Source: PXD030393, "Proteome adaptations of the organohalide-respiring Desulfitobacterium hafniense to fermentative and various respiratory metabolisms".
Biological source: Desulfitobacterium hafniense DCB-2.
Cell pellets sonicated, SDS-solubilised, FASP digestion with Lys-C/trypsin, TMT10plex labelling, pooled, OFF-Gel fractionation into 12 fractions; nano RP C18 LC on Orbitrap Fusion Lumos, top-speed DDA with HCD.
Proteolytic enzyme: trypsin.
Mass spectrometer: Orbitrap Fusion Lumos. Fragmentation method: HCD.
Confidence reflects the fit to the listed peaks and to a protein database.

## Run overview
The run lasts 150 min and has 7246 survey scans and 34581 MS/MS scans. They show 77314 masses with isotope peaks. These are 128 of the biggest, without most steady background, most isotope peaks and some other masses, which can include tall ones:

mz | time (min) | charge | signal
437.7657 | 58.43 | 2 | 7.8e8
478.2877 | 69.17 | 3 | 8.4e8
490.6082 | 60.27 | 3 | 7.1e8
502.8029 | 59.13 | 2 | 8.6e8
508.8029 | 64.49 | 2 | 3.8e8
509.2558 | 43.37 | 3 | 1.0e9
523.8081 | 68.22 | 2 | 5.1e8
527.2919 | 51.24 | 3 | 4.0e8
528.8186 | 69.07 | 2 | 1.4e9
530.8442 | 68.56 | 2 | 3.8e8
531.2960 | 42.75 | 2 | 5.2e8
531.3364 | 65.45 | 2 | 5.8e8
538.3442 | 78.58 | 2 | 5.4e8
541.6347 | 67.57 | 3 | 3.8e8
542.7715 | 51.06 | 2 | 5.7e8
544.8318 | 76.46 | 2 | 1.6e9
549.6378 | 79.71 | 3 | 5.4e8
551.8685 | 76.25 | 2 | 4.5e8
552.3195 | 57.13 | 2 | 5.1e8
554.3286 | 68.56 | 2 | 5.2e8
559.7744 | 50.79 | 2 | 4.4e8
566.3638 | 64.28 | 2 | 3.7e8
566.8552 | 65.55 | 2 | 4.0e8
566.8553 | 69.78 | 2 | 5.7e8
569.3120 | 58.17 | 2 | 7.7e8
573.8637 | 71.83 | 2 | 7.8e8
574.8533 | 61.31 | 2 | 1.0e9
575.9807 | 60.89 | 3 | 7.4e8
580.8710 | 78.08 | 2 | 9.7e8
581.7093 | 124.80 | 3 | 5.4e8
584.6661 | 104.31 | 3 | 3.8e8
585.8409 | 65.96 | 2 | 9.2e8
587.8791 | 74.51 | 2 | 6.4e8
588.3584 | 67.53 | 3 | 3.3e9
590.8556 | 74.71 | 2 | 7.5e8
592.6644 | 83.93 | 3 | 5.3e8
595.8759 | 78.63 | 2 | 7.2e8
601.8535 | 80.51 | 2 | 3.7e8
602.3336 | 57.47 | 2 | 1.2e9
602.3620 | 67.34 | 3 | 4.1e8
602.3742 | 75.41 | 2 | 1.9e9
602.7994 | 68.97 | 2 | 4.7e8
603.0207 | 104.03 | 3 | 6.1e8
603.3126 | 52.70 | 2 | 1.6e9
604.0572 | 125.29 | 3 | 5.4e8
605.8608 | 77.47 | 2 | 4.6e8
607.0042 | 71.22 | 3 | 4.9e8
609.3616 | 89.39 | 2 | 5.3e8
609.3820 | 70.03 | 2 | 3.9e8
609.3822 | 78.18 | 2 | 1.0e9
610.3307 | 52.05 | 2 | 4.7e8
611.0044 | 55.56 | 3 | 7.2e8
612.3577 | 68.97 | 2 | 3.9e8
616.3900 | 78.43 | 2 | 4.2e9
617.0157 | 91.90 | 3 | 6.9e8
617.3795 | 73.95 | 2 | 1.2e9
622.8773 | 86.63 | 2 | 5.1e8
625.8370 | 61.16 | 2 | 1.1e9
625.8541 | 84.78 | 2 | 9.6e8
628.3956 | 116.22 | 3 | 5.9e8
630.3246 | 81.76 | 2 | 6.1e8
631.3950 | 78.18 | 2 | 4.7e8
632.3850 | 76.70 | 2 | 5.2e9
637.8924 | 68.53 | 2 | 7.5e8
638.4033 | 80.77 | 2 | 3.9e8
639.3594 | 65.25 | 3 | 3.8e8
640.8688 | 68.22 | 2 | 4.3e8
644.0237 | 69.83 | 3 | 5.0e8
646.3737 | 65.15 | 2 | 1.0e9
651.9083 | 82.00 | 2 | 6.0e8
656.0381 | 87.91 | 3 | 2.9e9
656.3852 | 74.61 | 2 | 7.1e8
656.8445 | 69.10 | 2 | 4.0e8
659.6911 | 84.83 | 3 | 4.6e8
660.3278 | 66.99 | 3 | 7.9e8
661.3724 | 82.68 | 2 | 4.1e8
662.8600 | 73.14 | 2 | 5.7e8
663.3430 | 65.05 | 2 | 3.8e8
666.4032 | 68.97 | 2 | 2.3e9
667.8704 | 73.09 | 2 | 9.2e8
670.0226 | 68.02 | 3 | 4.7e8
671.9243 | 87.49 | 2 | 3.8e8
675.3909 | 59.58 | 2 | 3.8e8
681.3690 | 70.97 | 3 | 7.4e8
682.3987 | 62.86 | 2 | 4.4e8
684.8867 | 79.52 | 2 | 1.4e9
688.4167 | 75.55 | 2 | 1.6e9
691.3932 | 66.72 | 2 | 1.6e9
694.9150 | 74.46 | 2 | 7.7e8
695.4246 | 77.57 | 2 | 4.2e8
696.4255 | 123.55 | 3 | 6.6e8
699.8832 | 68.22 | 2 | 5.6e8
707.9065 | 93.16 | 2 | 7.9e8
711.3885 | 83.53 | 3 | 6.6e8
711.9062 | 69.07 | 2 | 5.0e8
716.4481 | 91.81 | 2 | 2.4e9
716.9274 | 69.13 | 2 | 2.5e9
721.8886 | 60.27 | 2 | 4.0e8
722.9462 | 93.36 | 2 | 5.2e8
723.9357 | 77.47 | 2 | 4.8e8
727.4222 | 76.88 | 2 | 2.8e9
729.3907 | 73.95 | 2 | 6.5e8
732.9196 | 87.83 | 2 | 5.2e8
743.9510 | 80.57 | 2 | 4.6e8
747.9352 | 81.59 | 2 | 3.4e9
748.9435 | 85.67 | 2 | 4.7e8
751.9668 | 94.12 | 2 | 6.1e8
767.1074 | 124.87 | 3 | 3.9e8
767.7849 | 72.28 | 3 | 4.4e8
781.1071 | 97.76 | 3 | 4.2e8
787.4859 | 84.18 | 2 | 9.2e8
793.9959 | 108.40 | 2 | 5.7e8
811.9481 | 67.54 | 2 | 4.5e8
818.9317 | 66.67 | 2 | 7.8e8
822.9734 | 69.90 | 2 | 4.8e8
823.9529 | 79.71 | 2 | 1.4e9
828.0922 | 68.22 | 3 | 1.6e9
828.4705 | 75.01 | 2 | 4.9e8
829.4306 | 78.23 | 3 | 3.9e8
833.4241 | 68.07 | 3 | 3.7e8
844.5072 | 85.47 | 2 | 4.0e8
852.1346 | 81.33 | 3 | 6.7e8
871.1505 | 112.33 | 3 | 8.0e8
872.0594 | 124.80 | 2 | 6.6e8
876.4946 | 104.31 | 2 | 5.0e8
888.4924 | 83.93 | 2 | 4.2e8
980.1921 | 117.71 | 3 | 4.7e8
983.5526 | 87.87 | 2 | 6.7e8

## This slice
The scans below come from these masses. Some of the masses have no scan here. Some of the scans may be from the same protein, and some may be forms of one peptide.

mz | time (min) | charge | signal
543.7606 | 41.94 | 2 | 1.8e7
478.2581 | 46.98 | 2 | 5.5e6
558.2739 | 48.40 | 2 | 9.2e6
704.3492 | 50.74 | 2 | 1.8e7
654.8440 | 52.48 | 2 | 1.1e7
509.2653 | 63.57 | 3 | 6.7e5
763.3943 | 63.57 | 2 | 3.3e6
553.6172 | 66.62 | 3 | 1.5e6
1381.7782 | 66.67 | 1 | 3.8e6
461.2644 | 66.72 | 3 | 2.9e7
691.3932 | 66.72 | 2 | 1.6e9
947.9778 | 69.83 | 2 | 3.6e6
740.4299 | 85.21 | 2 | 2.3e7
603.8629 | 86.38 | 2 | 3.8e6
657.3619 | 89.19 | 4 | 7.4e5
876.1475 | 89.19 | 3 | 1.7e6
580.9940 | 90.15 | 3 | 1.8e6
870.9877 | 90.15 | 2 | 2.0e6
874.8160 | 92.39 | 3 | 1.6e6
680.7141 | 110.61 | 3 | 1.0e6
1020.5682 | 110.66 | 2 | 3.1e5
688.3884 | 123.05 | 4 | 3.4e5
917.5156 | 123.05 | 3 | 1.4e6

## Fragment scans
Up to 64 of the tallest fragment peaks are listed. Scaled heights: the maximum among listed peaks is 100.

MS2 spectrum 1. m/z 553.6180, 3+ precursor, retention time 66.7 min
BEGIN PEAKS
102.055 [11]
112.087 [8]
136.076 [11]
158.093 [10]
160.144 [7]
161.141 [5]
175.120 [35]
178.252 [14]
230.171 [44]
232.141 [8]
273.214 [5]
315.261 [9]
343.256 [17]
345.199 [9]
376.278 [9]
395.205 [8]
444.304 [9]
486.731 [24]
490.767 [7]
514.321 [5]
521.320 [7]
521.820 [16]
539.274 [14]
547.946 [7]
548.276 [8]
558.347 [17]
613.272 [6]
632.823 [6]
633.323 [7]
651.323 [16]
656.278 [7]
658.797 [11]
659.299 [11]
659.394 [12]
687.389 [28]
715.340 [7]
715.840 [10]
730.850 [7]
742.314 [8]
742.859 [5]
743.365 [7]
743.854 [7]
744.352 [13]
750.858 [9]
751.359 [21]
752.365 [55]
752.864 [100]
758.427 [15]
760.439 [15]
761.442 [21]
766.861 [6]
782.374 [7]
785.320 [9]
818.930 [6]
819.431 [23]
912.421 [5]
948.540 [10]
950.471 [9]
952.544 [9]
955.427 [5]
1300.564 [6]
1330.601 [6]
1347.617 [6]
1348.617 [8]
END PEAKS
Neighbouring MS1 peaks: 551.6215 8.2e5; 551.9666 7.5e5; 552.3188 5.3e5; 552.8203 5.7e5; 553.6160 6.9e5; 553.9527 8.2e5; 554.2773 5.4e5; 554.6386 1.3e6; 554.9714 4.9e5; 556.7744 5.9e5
Explained peaks: y1+ +R 175.120 | y2+ +G 232.141 | y3+ +Y 395.205 | y5+ +QQ 651.323 | y8++ +AVE[Cation:Na] 486.731 | y11++ +TNE 658.797 | b1+ +[TMT6plex]-I 343.256 | b2+ +T 444.304 | b3+ +N 558.347 | b4+ +E 687.389 | b5+ +A 758.427 | y1-NH3+ 158.093 | y6-NH3+ 785.320 | y8-NH3+ 955.427 | a1+ 315.261 | a4+ 659.394 | parent-NH3+++ 547.946 | E immonium 102.055 | R-NH3 immonium 112.087 | Y immonium 136.076 | intact tag 230.171 | parent-NH3+++ isotope 548.276 | y11++ isotope 659.299
Best match: [TMT6plex]-ITNEAVEQQYGR + a sodium ion in place of a proton (+21.982 Da) (site open) (very likely)

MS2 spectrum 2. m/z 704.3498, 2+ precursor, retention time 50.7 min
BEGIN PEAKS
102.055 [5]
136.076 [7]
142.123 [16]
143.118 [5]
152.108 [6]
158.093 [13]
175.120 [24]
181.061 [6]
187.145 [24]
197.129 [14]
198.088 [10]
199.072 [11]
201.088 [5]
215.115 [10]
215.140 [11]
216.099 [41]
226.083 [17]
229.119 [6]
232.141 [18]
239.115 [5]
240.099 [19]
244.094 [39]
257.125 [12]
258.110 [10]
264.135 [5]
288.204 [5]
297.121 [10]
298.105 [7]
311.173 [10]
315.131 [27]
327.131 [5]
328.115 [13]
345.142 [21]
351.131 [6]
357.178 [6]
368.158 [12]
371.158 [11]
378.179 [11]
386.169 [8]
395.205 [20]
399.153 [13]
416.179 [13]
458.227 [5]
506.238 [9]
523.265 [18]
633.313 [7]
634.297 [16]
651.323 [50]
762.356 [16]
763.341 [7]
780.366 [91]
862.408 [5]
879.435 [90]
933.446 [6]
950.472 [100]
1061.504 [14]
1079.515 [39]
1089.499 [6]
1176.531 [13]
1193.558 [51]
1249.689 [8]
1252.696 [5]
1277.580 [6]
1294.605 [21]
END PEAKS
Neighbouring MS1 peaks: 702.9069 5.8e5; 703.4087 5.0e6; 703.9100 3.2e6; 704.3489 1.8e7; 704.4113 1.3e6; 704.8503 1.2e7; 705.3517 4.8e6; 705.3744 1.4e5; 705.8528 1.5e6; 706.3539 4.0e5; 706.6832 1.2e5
Against scan 1, the neutral mass is about 251.15 Da lighter. Recurring here: that scan's y1+, y2+, y3+ and y5+.
Explained peaks: y1+ +R 175.120 | y2+ +G 232.141 | y3+ +Y 395.205 | y4+ +Q 523.265 | y5+ +Q 651.323 | y6+ +E 780.366 | y7+ +V 879.435 | y8+ +A 950.472 | y9+ +E 1079.515 | y10+ +N 1193.558 | y11+ +T 1294.605 | b2+ +IT 215.140 | b4+ +NE 458.227 | y1-NH3+ 158.093 | y2-NH3+ 215.115 | y3-NH3+ 378.179 | y4-NH3+ 506.238 | y5-NH3+ 634.297 | y6-H2O+ 762.356 | y6-NH3+ 763.341 | y7-NH3+ 862.408 | y8-NH3+ 933.446 | y9-H2O+ 1061.504 | y11-NH3+ 1277.580 | b2-H2O+ 197.129 | b3-H2O+ 311.173 | a2+ 187.145 | int. TN-H2O 198.088 | int. EA 201.088 | int. TN 216.099 | int. NE-H2O 226.083 | int. VE 229.119 | int. EQ-H2O 240.099 | int. NE 244.094 | int. QQ 257.125 | int. EQ 258.110 | int. NEA-H2O 297.121 | int. NEA 315.131 | int. TNE-H2O 327.131 | int. TNE 345.142 | int. VEQ 357.178 | int. EQQ-H2O 368.158 | int. EQQ 386.169 | int. TNEA 416.179 | E immonium 102.055 | Y immonium 136.076
Best match: ITNEAVEQQYGR (near certain)

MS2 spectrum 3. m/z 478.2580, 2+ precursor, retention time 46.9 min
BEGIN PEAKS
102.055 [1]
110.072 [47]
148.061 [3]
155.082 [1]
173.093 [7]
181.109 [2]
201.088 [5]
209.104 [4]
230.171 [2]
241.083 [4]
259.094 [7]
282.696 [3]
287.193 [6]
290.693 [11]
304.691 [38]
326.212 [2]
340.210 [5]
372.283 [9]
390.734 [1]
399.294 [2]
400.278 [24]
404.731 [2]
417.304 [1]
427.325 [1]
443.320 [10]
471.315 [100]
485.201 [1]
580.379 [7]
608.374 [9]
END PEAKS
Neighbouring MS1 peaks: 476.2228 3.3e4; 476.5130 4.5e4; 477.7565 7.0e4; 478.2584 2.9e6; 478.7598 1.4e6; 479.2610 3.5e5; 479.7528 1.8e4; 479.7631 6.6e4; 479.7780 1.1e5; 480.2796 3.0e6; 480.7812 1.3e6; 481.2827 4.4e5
Explained peaks: y1+ +E 148.061 | y4+ +HAE 485.201 | b1+ +[TMT6plex]-G 287.193 | b2+ +I 400.278 | b3+ +A 471.315 | b4+ +H 608.374 | b4++ 304.691 | b5++ +A 340.210 | b6++ +E 404.731 | y2-H2O+ 259.094 | a2+ 372.283 | a3+ 443.320 | a4+ 580.379 | int. AE-CO 173.093 | int. AH-CO 181.109 | int. AE 201.088 | int. AH 209.104 | E immonium 102.055 | H immonium 110.072 | intact tag 230.171
Best match: [TMT6plex]-GIAHAEE (near certain)

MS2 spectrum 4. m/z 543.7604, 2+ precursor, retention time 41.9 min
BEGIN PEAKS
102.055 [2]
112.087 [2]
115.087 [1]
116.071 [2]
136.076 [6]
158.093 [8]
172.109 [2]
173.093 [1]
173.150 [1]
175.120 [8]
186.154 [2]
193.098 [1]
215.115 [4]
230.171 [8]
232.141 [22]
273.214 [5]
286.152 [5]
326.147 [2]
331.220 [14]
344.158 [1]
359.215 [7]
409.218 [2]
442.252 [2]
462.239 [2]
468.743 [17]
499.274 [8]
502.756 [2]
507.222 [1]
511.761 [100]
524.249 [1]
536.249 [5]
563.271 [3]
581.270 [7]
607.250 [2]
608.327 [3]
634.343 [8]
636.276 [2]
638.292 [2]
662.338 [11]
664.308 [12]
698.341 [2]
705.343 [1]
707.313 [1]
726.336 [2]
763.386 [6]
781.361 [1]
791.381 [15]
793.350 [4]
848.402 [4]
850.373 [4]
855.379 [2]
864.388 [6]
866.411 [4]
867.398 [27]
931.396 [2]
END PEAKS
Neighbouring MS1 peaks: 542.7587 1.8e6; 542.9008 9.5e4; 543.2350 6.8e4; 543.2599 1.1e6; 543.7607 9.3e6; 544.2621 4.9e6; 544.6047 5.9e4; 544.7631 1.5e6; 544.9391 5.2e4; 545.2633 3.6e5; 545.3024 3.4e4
Explained peaks: y1+ +R 175.120 | y2+ +G 232.141 | y4+ +YE 524.249 | y5+ +G 581.270 | b1+ +[TMT6plex]-Q[Deamidated] 359.215 | b3+ +M[Oxidation]G 563.271 | b4+ +Y 726.336 | b5+ +E 855.379 | y1-NH3+ 158.093 | y2-NH3+ 215.115 | y3-NH3+ 344.158 | y4-NH3+ 507.222 | y6-CH4SO+ 664.308 | b2-CH4SO+ 442.252 | b3-CH4SO+ 499.274 | b4-CH4SO+ 662.338 | b5-CH4SO+ 791.381 | b6-CH4SO+ 848.402 | a1+ 331.220 | a4+ 698.341 | parent-CH4SO++ 511.761 | E immonium 102.055 | R-NH3 immonium 112.087 | Y immonium 136.076 | intact tag 230.171
Best match: [TMT6plex]-Q[Deamidated]M[Oxidation]GYEGR (near certain)

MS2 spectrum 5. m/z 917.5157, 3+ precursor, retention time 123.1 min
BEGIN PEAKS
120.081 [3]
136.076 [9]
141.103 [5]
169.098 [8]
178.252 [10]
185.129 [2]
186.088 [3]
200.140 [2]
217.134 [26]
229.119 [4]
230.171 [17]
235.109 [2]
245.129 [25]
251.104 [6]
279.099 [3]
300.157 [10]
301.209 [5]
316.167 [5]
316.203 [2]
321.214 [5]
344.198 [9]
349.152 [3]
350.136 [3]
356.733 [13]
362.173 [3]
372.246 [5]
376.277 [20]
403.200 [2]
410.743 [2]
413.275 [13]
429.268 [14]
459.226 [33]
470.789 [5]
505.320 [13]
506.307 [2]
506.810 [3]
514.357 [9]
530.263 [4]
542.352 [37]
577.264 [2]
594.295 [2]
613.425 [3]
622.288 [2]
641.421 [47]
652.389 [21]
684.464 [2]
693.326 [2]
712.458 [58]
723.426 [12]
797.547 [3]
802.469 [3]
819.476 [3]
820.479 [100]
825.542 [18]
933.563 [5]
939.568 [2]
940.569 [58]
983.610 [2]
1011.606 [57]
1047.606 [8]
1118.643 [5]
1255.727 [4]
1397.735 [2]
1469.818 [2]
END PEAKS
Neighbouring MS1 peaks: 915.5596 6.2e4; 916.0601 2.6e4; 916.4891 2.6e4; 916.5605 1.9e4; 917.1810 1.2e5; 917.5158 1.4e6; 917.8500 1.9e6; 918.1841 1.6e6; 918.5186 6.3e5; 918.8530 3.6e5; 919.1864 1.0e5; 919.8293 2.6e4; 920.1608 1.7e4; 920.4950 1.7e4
Explained peaks: y1+ +K[TMT6plex] 376.277 | y2+ +E 505.320 | y3+ +F 652.389 | y4+ +A 723.426 | y5+ +P 820.479 | y5++ 410.743 | y6+ +I 933.563 | y7+ +N 1047.606 | y8+ +A 1118.643 | b1+ +[TMT6plex]-A 301.209 | b2+ +A 372.246 | b3+ +G 429.268 | b4+ +I 542.352 | b5+ +V 641.421 | b6+ +A 712.458 | b7+ +I 825.542 | b8+ +D 940.569 | b9+ +A 1011.606 | b11+ +PF 1255.727 | b13+ +VD 1469.818 | y5-H2O+ 802.469 | a4+ 514.357 | a5+ 613.425 | a6+ 684.464 | a7+ 797.547 | a9+ 983.610 | int. AP-CO 141.103 | int. AP 169.098 | int. AI 185.129 | int. AN 186.088 | int. PF-CO 217.134 | int. ID 229.119 | int. YA 235.109 | int. PF 245.129 | int. DY-CO 251.104 | int. DY 279.099 | int. AID 300.157 | int. APF 316.167 | int. PFV 344.198 | int. YAN 349.152 | int. DYA 350.136 | int. FVD 362.173 | int. PFVD 459.226 | int. PFVDY 622.288 | int. PFVDYA 693.326 | F immonium 120.081 | Y immonium 136.076 | intact tag 230.171
Best match: [TMT6plex]-AAGIVAIDAPFVDYANIPAFEK[TMT6plex] (near certain)

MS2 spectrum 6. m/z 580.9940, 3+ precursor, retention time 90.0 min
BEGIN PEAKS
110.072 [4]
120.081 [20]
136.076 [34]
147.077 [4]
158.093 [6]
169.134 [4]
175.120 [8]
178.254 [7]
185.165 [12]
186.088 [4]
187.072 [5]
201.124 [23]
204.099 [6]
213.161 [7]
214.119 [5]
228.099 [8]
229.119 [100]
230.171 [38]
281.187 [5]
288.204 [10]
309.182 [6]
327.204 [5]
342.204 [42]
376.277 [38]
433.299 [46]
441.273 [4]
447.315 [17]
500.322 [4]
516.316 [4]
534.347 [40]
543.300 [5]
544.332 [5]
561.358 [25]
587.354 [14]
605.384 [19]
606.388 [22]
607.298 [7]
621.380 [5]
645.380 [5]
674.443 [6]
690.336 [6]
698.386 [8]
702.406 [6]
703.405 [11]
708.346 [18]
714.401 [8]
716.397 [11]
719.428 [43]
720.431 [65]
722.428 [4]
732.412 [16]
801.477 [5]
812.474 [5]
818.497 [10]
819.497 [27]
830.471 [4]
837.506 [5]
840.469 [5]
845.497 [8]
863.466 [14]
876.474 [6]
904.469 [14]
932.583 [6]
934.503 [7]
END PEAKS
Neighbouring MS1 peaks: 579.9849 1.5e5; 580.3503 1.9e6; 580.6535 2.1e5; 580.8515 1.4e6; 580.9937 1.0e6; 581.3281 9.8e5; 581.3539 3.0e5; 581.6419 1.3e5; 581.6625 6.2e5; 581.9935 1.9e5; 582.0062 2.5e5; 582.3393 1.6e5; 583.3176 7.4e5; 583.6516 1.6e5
Explained peaks: y1+ +K[TMT6plex] 376.277 | y2+ +A 447.315 | y3+ +N 561.358 | y4+ +L 674.443 | y5+ +Y 837.506 | b3+ +[TMT6plex]-M[Dioxidation]VD 607.298 | b4+ +T 708.346 | b6+ +PV 904.469 | y3-NH3+ 544.332 | b4-H2O+ 690.336 | a6+ 876.474 | Y immonium 136.076 | intact tag 230.171
Best match: [TMT6plex]-M[Dioxidation]VDTPVYLNAK[TMT6plex] (very likely)

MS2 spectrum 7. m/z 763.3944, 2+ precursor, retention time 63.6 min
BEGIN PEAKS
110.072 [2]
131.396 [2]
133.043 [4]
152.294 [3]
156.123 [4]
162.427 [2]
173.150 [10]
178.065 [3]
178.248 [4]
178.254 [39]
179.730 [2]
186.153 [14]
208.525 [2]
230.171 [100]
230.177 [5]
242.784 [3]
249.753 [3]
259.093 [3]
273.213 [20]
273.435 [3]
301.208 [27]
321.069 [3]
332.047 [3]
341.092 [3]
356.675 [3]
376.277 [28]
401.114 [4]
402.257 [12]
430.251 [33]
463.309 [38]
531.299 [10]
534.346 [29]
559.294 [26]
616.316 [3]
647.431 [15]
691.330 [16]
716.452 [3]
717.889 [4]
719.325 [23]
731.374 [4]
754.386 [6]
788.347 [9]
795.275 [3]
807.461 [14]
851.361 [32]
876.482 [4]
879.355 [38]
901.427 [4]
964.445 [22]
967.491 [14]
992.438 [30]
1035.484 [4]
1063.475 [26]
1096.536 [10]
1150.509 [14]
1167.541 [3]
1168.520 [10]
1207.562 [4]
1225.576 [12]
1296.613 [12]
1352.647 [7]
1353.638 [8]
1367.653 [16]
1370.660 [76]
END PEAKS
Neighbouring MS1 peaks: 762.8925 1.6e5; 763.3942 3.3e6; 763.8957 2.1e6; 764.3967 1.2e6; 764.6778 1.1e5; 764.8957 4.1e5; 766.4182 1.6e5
Explained peaks: y1+ +K[TMT6plex] 376.277 | y2+ +S 463.309 | y3+ +A 534.346 | y4+ +L 647.431 | y5+ +C[Carbamidomethyl] 807.461 | y6+ +C[Carbamidomethyl] 967.491 | y7+ +E 1096.536 | y8+ +E 1225.576 | b1+ +[TMT6plex]-A 301.208 | b2+ +E 430.251 | b3+ +E 559.294 | b4+ +C[Carbamidomethyl] 719.325 | b5+ +C[Carbamidomethyl] 879.355 | b6+ +L 992.438 | b7+ +A 1063.475 | b8+ +S 1150.509 | y8-H2O+ 1207.562 | a1+ 273.213 | a2+ 402.257 | a3+ 531.299 | a4+ 691.330 | a5+ 851.361 | a6+ 964.445 | a7+ 1035.484 | parent-H2O++ 754.386 | int. EE 259.093 | int. C[Carbamidomethyl]C[Carbamidomethyl] 321.069 | C(cam) immonium 133.043 | intact tag 230.171
Best match: [TMT6plex]-AEEC[Carbamidomethyl]C[Carbamidomethyl]LASK[TMT6plex] (near certain)

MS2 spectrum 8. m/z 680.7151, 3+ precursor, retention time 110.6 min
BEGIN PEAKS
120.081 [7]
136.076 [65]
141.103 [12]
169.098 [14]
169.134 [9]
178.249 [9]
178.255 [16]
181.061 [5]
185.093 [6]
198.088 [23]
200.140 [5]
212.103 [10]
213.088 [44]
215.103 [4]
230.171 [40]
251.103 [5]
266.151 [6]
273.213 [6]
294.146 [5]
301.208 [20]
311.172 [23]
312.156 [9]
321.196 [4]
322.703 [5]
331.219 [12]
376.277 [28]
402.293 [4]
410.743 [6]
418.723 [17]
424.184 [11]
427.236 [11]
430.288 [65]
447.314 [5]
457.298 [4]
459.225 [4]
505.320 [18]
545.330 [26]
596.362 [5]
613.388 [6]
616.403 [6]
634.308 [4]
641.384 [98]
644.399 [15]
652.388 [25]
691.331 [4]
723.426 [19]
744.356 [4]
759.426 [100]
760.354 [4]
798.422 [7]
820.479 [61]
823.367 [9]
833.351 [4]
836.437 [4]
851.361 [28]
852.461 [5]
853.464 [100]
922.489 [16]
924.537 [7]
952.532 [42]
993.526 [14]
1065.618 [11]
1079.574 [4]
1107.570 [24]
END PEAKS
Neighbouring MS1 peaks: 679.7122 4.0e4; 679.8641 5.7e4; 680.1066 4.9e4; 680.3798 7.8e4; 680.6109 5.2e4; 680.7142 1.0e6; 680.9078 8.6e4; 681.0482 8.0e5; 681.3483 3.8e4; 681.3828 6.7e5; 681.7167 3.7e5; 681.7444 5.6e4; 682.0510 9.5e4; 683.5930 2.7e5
Compared with scan 5, this peptide measures about 710.40 Da lighter. Recurring here: scan 5's b1+, y1+, y2+, y3+, y4+, y5+ and y5++. Moved by the same mass: scan 5's b11+ to 545.330 (b3+ here), b13+ to 759.426 (b5+ here).
Explained peaks: y1+ +K[TMT6plex] 376.277 | y2+ +E 505.320 | y3+ +F 652.388 | y4+ +A 723.426 | y5+ +P 820.479 | y5++ 410.743 | b1+ +[TMT6plex]-A 301.208 | b3+ +PF 545.330 | b4+ +V 644.399 | b5+ +D 759.426 | b6+ +Y 922.489 | b7+ +A 993.526 | b8+ +N 1107.570 | a1+ 273.213 | a4+ 616.403 | a8+ 1079.574 | int. PFVD 459.225 | F immonium 120.081 | Y immonium 136.076 | intact tag 230.171
Best match: [TMT6plex]-APFVDYANIPAFEK[TMT6plex] (near certain)

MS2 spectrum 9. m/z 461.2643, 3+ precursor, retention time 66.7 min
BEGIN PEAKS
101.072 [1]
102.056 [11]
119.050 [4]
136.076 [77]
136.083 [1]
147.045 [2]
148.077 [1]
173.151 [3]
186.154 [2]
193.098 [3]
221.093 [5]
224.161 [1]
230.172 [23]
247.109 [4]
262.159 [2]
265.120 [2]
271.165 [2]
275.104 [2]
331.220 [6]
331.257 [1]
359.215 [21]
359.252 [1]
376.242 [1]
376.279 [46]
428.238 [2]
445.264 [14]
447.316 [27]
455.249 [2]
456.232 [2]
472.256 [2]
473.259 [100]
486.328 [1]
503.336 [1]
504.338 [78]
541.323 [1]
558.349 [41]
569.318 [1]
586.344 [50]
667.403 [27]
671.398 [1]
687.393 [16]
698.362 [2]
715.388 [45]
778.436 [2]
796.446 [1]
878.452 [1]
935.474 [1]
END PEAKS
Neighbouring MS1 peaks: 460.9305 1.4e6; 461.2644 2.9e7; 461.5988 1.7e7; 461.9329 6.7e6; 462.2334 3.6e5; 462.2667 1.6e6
Explained peaks: y1+ +K[TMT6plex] 376.279 | y2+ +A 447.316 | y2++ 224.161 | y3+ +G 504.338 | y4+ +Y 667.403 | y5+ +E 796.446 | b1+ +[TMT6plex]-E 359.215 | b2+ +N 473.259 | b3+ +L 586.344 | b4+ +E 715.388 | b5+ +Y 878.452 | b6+ +G 935.474 | y1-NH3+ 359.252 | y3-H2O+ 486.328 | y5-H2O+ 778.436 | b2-H2O+ 455.249 | b2-NH3+ 456.232 | b3-NH3+ 569.318 | b4-NH3+ 698.362 | a1+ 331.220 | a2+ 445.264 | a3+ 558.349 | a4+ 687.393 | int. YG-CO 193.098 | int. YG 221.093 | E immonium 102.056 | Y immonium 136.076 | intact tag 230.172
Best match: [TMT6plex]-ENLEYGAK[TMT6plex] (near certain)

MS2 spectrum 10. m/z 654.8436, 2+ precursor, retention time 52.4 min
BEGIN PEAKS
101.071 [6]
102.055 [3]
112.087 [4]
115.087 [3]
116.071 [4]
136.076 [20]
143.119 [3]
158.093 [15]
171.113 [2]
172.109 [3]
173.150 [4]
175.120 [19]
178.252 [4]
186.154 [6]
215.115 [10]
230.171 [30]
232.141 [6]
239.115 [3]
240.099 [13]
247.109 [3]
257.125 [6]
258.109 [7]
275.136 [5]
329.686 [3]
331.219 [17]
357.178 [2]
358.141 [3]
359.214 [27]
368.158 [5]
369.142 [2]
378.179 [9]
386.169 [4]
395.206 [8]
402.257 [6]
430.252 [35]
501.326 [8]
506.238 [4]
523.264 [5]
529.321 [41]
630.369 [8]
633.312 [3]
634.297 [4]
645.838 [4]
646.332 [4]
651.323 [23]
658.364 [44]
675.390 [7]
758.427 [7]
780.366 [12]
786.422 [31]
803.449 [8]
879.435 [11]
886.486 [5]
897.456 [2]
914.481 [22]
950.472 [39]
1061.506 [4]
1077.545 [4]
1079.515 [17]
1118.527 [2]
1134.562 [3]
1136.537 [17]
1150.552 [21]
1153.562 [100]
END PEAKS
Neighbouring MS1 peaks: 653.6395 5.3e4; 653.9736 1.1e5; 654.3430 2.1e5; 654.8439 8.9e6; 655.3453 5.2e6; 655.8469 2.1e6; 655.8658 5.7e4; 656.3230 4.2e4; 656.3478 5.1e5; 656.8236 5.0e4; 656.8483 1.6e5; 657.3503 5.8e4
Compared with scan 2, this peptide measures about 99.01 Da lighter. The peaks in common include scan 2's y1+, y2+, y3+, y4+, y5+, y6+, y7+ and y8+. Moved by the same mass: that scan's b4+ to 359.214 (b1+ here).
Explained peaks: y1+ +R 175.120 | y2+ +G 232.141 | y3+ +Y 395.206 | y4+ +Q 523.264 | y5+ +Q 651.323 | y6+ +E 780.366 | y7+ +V 879.435 | y8+ +A 950.472 | b1+ +[TMT6plex]-E 359.214 | b2+ +A 430.252 | b3+ +V 529.321 | b4+ +E 658.364 | b5+ +Q 786.422 | b6+ +Q 914.481 | b7+ +Y 1077.545 | b8+ +G 1134.562 | y1-NH3+ 158.093 | y2-NH3+ 215.115 | y3-NH3+ 378.179 | y4-NH3+ 506.238 | y5-NH3+ 634.297 | b6-NH3+ 897.456 | a1+ 331.219 | a2+ 402.257 | a3+ 501.326 | a4+ 630.369 | a5+ 758.427 | a6+ 886.486 | parent-H2O++ 645.838 | parent-NH3++ 646.332 | int. AV-CO 143.119 | int. AV 171.113 | int. EQ-H2O 240.099 | int. QQ 257.125 | int. EQ 258.109 | int. VEQ 357.178 | int. EQQ-H2O 368.158 | int. EQQ 386.169 | Q immonium 101.071 | E immonium 102.055 | R-NH3 immonium 112.087 | Y immonium 136.076 | intact tag 230.171
Best match: [TMT6plex]-EAVEQQYGR (near certain)

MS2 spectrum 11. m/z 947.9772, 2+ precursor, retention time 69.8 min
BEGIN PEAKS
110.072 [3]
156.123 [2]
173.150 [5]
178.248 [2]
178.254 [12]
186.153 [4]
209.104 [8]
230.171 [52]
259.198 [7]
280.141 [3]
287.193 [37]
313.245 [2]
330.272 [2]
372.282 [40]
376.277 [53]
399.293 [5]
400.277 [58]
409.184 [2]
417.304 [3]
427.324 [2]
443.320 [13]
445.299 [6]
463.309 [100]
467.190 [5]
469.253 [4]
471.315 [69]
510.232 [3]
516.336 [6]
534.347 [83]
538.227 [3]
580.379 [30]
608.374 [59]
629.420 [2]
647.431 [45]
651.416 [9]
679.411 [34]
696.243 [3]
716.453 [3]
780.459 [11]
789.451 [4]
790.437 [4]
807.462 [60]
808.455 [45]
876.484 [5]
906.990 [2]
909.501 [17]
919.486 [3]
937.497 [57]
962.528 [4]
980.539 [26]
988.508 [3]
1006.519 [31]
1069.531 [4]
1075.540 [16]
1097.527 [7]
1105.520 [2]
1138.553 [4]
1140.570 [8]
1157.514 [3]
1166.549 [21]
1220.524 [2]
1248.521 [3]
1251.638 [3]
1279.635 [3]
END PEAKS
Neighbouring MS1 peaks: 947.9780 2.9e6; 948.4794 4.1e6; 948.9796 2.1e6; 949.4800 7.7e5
Relative to scan 7, this peptide measures about 369.17 Da heavier. Recurring here: that scan's y1+, y2+, y3+, y4+ and y5+. Shifted by that mass: scan 7's b5+ to 1248.521 (b9+ here).
Explained peaks: y1+ +K[TMT6plex] 376.277 | y2+ +S 463.309 | y3+ +A 534.347 | y4+ +L 647.431 | y5+ +C[Carbamidomethyl] 807.462 | b1+ +[TMT6plex]-G 287.193 | b2+ +I 400.277 | b3+ +A 471.315 | b4+ +H 608.374 | b5+ +A 679.411 | b6+ +E 808.455 | b7+ +E 937.497 | b7++ 469.253 | b9+ +C[Trioxidation]C[Carbamidomethyl] 1248.521 | y2-H2O+ 445.299 | y3-H2O+ 516.336 | y4-H2O+ 629.420 | y5-H2O+ 789.451 | b6-H2O+ 790.437 | b7-H2O+ 919.486 | a1+ 259.198 | a2+ 372.282 | a3+ 443.320 | a4+ 580.379 | a5+ 651.416 | a6+ 780.459 | a7+ 909.501 | a9+ 1220.524 | int. AH 209.104 | int. AHA 280.141 | int. AHAE 409.184 | int. HAEE 467.190 | H immonium 110.072 | intact tag 230.171
Best match: [TMT6plex]-GIAHAEEC[Trioxidation]C[Carbamidomethyl]LASK[TMT6plex] (very likely)

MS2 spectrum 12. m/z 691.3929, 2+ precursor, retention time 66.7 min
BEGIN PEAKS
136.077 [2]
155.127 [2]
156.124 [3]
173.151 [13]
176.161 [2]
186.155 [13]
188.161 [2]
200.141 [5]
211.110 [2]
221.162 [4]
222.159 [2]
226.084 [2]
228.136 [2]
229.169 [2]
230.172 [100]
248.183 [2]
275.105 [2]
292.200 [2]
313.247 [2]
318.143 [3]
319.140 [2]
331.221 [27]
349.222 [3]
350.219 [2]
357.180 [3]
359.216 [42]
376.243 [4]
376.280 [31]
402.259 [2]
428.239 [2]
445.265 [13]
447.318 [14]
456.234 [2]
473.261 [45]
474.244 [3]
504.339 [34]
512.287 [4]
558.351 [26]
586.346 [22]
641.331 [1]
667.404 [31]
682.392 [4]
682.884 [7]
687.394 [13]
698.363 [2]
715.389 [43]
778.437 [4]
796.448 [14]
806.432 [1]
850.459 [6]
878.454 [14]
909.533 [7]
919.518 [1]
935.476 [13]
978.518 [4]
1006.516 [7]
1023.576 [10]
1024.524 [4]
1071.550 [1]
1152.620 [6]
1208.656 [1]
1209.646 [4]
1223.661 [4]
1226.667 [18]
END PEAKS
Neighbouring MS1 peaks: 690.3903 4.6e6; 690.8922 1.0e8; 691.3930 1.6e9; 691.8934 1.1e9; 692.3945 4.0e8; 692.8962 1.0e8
Same neutral mass as scan 9, in a different charge state and at about the same time. Shared peaks include that scan's b4+, b5+, b6+, y1+, y2+, y3+, y4+ and y5+.
Explained peaks: y1+ +K[TMT6plex] 376.280 | y2+ +A 447.318 | y3+ +G 504.339 | y4+ +Y 667.404 | y5+ +E 796.448 | y6+ +L 909.533 | y7+ +N 1023.576 | y7++ 512.287 | b1+ +[TMT6plex]-E 359.216 | b2+ +N 473.261 | b3+ +L 586.346 | b4+ +E 715.389 | b5+ +Y 878.454 | b6+ +G 935.476 | b7+ +A 1006.516 | y5-H2O+ 778.437 | b2-NH3+ 456.234 | b4-NH3+ 698.363 | a1+ 331.221 | a2+ 445.265 | a3+ 558.351 | a4+ 687.394 | a5+ 850.459 | a7+ 978.518 | parent-H2O++ 682.392 | parent-NH3++ 682.884 | int. NL-CO 200.141 | int. NL 228.136 | int. NLE 357.180 | Y immonium 136.077 | intact tag 230.172
Best match: [TMT6plex]-ENLEYGAK[TMT6plex] (near certain)

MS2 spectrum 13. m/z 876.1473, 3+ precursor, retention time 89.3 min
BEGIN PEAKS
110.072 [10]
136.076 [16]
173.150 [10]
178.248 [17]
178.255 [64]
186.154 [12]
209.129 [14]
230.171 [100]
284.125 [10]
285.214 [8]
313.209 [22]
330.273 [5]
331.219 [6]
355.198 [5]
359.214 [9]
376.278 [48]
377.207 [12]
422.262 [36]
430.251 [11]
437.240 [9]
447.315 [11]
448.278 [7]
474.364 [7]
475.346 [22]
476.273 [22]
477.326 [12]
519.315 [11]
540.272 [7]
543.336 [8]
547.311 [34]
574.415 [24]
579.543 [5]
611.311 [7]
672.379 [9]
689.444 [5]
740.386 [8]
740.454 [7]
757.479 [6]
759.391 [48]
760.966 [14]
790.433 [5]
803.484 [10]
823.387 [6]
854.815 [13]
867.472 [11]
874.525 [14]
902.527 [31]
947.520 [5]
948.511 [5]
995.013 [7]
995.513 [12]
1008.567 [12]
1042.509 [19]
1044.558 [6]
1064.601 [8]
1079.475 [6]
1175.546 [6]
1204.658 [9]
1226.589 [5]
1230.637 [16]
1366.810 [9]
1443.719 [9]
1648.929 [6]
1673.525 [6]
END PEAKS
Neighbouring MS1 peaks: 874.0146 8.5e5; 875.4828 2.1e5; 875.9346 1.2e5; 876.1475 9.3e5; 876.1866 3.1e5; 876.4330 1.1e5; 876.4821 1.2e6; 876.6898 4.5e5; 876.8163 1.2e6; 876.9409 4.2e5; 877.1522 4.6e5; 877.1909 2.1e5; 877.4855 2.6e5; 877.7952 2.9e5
Explained peaks: y1+ +K[TMT6plex] 376.278 | y2+ +V 475.346 | y3+ +V 574.415 | y4+ +D 689.444 | y5+ +N 803.484 | y6+ +A 874.525 | y7+ +W[Trp->Kynurenin] 1064.601 | y9++ +VK[TMT6plex] 760.966 | y12++ +PAD 902.527 | y14++ +PD 1008.567 | b1+ +[TMT6plex]-M[Oxidation] 377.207 | b2+ +Y 540.272 | b3+ +A 611.311 | b5+ +PD 823.387 | b2-CH4SO+ 476.273 | b3-CH4SO+ 547.311 | b5-CH4SO+ 759.391 | b8-CH4SO+ 1042.509 | parent-CH4SO+++ 854.815 | int. APD 284.125 | int. PADVK[TMT6plex] 740.454 | Y immonium 136.076 | intact tag 230.171
Best match: [TMT6plex]-M[Oxidation]YAPDPADVK[TMT6plex]W[Trp->Kynurenin]ANDVVK[TMT6plex] (very likely)

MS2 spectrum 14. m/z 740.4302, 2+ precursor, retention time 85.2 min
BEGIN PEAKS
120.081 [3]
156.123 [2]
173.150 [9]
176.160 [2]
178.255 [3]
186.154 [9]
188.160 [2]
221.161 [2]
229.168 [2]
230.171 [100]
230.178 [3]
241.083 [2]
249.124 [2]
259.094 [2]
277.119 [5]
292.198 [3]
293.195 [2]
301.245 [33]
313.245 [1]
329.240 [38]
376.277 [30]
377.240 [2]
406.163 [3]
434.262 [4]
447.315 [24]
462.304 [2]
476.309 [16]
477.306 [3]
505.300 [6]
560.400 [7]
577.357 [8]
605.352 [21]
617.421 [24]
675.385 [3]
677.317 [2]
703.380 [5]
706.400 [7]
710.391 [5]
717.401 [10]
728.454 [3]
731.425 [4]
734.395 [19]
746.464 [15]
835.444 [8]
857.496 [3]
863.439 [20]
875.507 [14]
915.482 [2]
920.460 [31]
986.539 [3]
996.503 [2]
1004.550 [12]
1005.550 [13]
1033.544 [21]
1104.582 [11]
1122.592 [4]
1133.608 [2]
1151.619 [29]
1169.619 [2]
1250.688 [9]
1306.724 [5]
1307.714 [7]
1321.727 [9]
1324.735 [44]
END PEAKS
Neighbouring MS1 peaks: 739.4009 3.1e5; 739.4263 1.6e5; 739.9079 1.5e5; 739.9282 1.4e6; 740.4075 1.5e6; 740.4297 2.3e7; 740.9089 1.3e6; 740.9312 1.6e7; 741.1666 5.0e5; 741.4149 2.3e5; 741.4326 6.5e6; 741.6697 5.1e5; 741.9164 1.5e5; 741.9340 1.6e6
Explained peaks: y1+ +K[TMT6plex] 376.277 | y2+ +A 447.315 | y3+ +L 560.400 | y4+ +G 617.421 | y5+ +E 746.464 | y6+ +E 875.507 | y7+ +E 1004.550 | y8+ +F 1151.619 | b1+ +[TMT6plex]-V 329.240 | b2+ +F 476.309 | b3+ +E 605.352 | b4+ +E 734.395 | b5+ +E 863.439 | b6+ +G 920.460 | b7+ +L 1033.544 | b8+ +A 1104.582 | y5-H2O+ 728.454 | y6-H2O+ 857.496 | y7-H2O+ 986.539 | y8-H2O+ 1133.608 | a1+ 301.245 | a3+ 577.357 | a4+ 706.400 | a5+ 835.444 | a7+ 1005.550 | parent-H2O++ 731.425 | int. EE-H2O 241.083 | int. FE-CO 249.124 | int. EE 259.094 | int. FE 277.119 | int. FEE 406.163 | F immonium 120.081 | intact tag 230.171
Best match: [TMT6plex]-VFEEEGLAK[TMT6plex] (near certain)

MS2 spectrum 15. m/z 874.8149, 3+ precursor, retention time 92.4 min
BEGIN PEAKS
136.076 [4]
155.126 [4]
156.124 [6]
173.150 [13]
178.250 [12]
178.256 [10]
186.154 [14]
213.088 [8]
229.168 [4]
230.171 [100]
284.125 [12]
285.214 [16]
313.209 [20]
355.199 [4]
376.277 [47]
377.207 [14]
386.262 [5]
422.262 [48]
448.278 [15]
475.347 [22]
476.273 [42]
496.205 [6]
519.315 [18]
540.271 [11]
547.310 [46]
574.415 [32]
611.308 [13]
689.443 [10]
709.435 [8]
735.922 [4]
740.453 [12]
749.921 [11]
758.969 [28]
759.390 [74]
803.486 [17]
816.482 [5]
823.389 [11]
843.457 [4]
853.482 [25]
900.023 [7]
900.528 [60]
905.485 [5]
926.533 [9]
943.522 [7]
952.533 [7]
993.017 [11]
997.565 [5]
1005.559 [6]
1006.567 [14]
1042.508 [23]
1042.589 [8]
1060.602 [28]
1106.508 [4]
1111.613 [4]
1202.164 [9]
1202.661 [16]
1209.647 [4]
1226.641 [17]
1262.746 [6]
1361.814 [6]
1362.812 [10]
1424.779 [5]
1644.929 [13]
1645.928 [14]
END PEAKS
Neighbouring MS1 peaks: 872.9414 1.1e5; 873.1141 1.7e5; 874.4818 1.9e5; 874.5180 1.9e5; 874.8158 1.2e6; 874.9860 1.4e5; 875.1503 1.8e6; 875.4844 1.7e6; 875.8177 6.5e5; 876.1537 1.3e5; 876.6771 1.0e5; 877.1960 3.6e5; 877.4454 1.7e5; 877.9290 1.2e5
Against scan 13, this peptide measures about 4.00 Da lighter. Recurring here: that scan's b2+, b3+, b5+, y1+, y2+, y3+, y4+ and y5+. Moved by the same mass, divided by the ion's charge: scan 13's y7+ to 1060.602, y9++ to 758.969, y12++ to 900.528, y14++ to 1006.567.
Explained peaks: y1+ +K[TMT6plex] 376.277 | y2+ +V 475.347 | y3+ +V 574.415 | y4+ +D 689.443 | y5+ +N 803.486 | y7+ +WA 1060.602 | y8++ +K[TMT6plex] 709.435 | y9++ +V 758.969 | y10++ +D 816.482 | y12++ +PA 900.528 | y14++ +PD 1006.567 | b1+ +[TMT6plex]-M[Oxidation] 377.207 | b2+ +Y 540.271 | b3+ +A 611.308 | b5+ +PD 823.389 | b8+ +PAD 1106.508 | y7-H2O+ 1042.589 | y14-H2O++ 997.565 | b2-CH4SO+ 476.273 | b3-CH4SO+ 547.310 | b5-CH4SO+ 759.390 | b8-CH4SO+ 1042.508 | parent-CH4SO+++ 853.482 | int. APD 284.125 | int. PDPAD 496.205 | int. PADVK[TMT6plex] 740.453 | int. PADVK[TMT6plex]W 926.533 | Y immonium 136.076 | intact tag 230.171
Best match: [TMT6plex]-M[Oxidation]YAPDPADVK[TMT6plex]WANDVVK[TMT6plex] (near certain)

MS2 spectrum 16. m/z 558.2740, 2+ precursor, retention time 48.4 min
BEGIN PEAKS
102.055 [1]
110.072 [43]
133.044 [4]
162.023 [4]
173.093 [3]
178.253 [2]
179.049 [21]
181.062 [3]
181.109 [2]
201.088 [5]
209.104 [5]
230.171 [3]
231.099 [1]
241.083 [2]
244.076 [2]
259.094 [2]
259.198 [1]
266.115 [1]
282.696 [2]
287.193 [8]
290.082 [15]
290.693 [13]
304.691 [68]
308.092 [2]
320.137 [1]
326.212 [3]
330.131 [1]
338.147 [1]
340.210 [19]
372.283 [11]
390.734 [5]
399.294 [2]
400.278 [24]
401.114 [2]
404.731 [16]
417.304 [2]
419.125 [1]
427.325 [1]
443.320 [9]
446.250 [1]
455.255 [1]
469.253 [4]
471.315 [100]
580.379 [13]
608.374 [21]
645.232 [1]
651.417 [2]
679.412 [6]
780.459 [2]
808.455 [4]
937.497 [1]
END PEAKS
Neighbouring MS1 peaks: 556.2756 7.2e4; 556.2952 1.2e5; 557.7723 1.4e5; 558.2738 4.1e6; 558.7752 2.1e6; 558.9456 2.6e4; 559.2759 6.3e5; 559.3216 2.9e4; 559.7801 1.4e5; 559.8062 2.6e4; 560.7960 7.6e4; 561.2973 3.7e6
Compared with scan 3, the neutral mass is about 160.03 Da heavier. Recurring here: scan 3's b1+, b2+, b3+, b4+, b4++, b5++ and b6++. Shifted by that mass: that scan's y1+ to 308.092 (y2+ here), y4+ to 645.232 (y5+ here).
Explained peaks: y1+ +C[Carbamidomethyl] 179.049 | y2+ +E 308.092 | y5+ +HAE 645.232 | b1+ +[TMT6plex]-G 287.193 | b2+ +I 400.278 | b3+ +A 471.315 | b4+ +H 608.374 | b4++ 304.691 | b5+ +A 679.412 | b5++ 340.210 | b6+ +E 808.455 | b6++ 404.731 | b7+ +E 937.497 | b7++ 469.253 | y2-H2O+ 290.082 | y3-H2O+ 419.125 | a1+ 259.198 | a2+ 372.283 | a3+ 443.320 | a4+ 580.379 | a5+ 651.417 | a6+ 780.459 | int. AE-CO 173.093 | int. AH-CO 181.109 | int. AE 201.088 | int. AH 209.104 | int. EE-CO 231.099 | int. EE-H2O 241.083 | int. EE 259.094 | int. HAE-H2O 320.137 | int. AEE 330.131 | int. HAE 338.147 | E immonium 102.055 | H immonium 110.072 | C(cam) immonium 133.044 | intact tag 230.171
Best match: [TMT6plex]-GIAHAEEC[Carbamidomethyl] (near certain)

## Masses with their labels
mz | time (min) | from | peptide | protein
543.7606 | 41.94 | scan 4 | [TMT6plex]-Q[Deamidated]M[Oxidation]GYEGR | Citryl-CoA lyase (B8G048)
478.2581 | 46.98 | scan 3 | [TMT6plex]-GIAHAEE | Citryl-CoA lyase (B8G048)
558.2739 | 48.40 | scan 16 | [TMT6plex]-GIAHAEEC[Carbamidomethyl] | Citryl-CoA lyase (B8G048)
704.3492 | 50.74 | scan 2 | ITNEAVEQQYGR | Citryl-CoA lyase (B8G048)
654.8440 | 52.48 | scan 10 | [TMT6plex]-EAVEQQYGR | Citryl-CoA lyase (B8G048)
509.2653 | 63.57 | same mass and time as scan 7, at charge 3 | [TMT6plex]-AEEC[Carbamidomethyl]C[Carbamidomethyl]LASK[TMT6plex] | Citryl-CoA lyase (B8G048)
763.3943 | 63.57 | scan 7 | [TMT6plex]-AEEC[Carbamidomethyl]C[Carbamidomethyl]LASK[TMT6plex] | Citryl-CoA lyase (B8G048)
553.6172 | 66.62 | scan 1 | [TMT6plex]-ITNEAVEQQYGR plus a sodium ion in place of a proton (+21.982 Da), site not determined | Citryl-CoA lyase (B8G048)
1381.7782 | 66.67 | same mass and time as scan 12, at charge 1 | [TMT6plex]-ENLEYGAK[TMT6plex] | Citryl-CoA lyase (B8G048)
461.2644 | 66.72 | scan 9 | [TMT6plex]-ENLEYGAK[TMT6plex] | Citryl-CoA lyase (B8G048)
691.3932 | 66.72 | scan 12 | [TMT6plex]-ENLEYGAK[TMT6plex] | Citryl-CoA lyase (B8G048)
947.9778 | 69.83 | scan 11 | [TMT6plex]-GIAHAEEC[Trioxidation]C[Carbamidomethyl]LASK[TMT6plex] | Citryl-CoA lyase (B8G048)
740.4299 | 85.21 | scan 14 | [TMT6plex]-VFEEEGLAK[TMT6plex] | Citryl-CoA lyase (B8G048)
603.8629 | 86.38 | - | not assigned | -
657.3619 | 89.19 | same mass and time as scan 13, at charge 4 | [TMT6plex]-M[Oxidation]YAPDPADVK[TMT6plex]W[Trp->Kynurenin]ANDVVK[TMT6plex] | Citryl-CoA lyase (B8G048)
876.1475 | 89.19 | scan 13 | [TMT6plex]-M[Oxidation]YAPDPADVK[TMT6plex]W[Trp->Kynurenin]ANDVVK[TMT6plex] | Citryl-CoA lyase (B8G048)
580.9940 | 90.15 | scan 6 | [TMT6plex]-M[Dioxidation]VDTPVYLNAK[TMT6plex] | Citryl-CoA lyase (B8G048)
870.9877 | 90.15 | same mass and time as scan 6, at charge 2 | [TMT6plex]-M[Dioxidation]VDTPVYLNAK[TMT6plex] | Citryl-CoA lyase (B8G048)
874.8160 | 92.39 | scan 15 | [TMT6plex]-M[Oxidation]YAPDPADVK[TMT6plex]WANDVVK[TMT6plex] | Citryl-CoA lyase (B8G048)
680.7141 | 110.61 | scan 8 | [TMT6plex]-APFVDYANIPAFEK[TMT6plex] | Citryl-CoA lyase (B8G048)
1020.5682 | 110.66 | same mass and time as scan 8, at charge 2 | [TMT6plex]-APFVDYANIPAFEK[TMT6plex] | Citryl-CoA lyase (B8G048)
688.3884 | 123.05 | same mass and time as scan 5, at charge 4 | [TMT6plex]-AAGIVAIDAPFVDYANIPAFEK[TMT6plex] | Citryl-CoA lyase (B8G048)
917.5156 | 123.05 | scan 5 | [TMT6plex]-AAGIVAIDAPFVDYANIPAFEK[TMT6plex] | Citryl-CoA lyase (B8G048)

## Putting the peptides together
- Scans 1, 2, 3, 4, 5, 6, 7, 8, 9, 10, 11, 12, 13, 14, 15 and 16: 13 peptides of Citryl-CoA lyase (Dhaf_3086, B8G048). These scans cover residues 51-58, 133-145, 165-176, 185-206, 213-219, 233-258 and 269-279 of its 295 residues.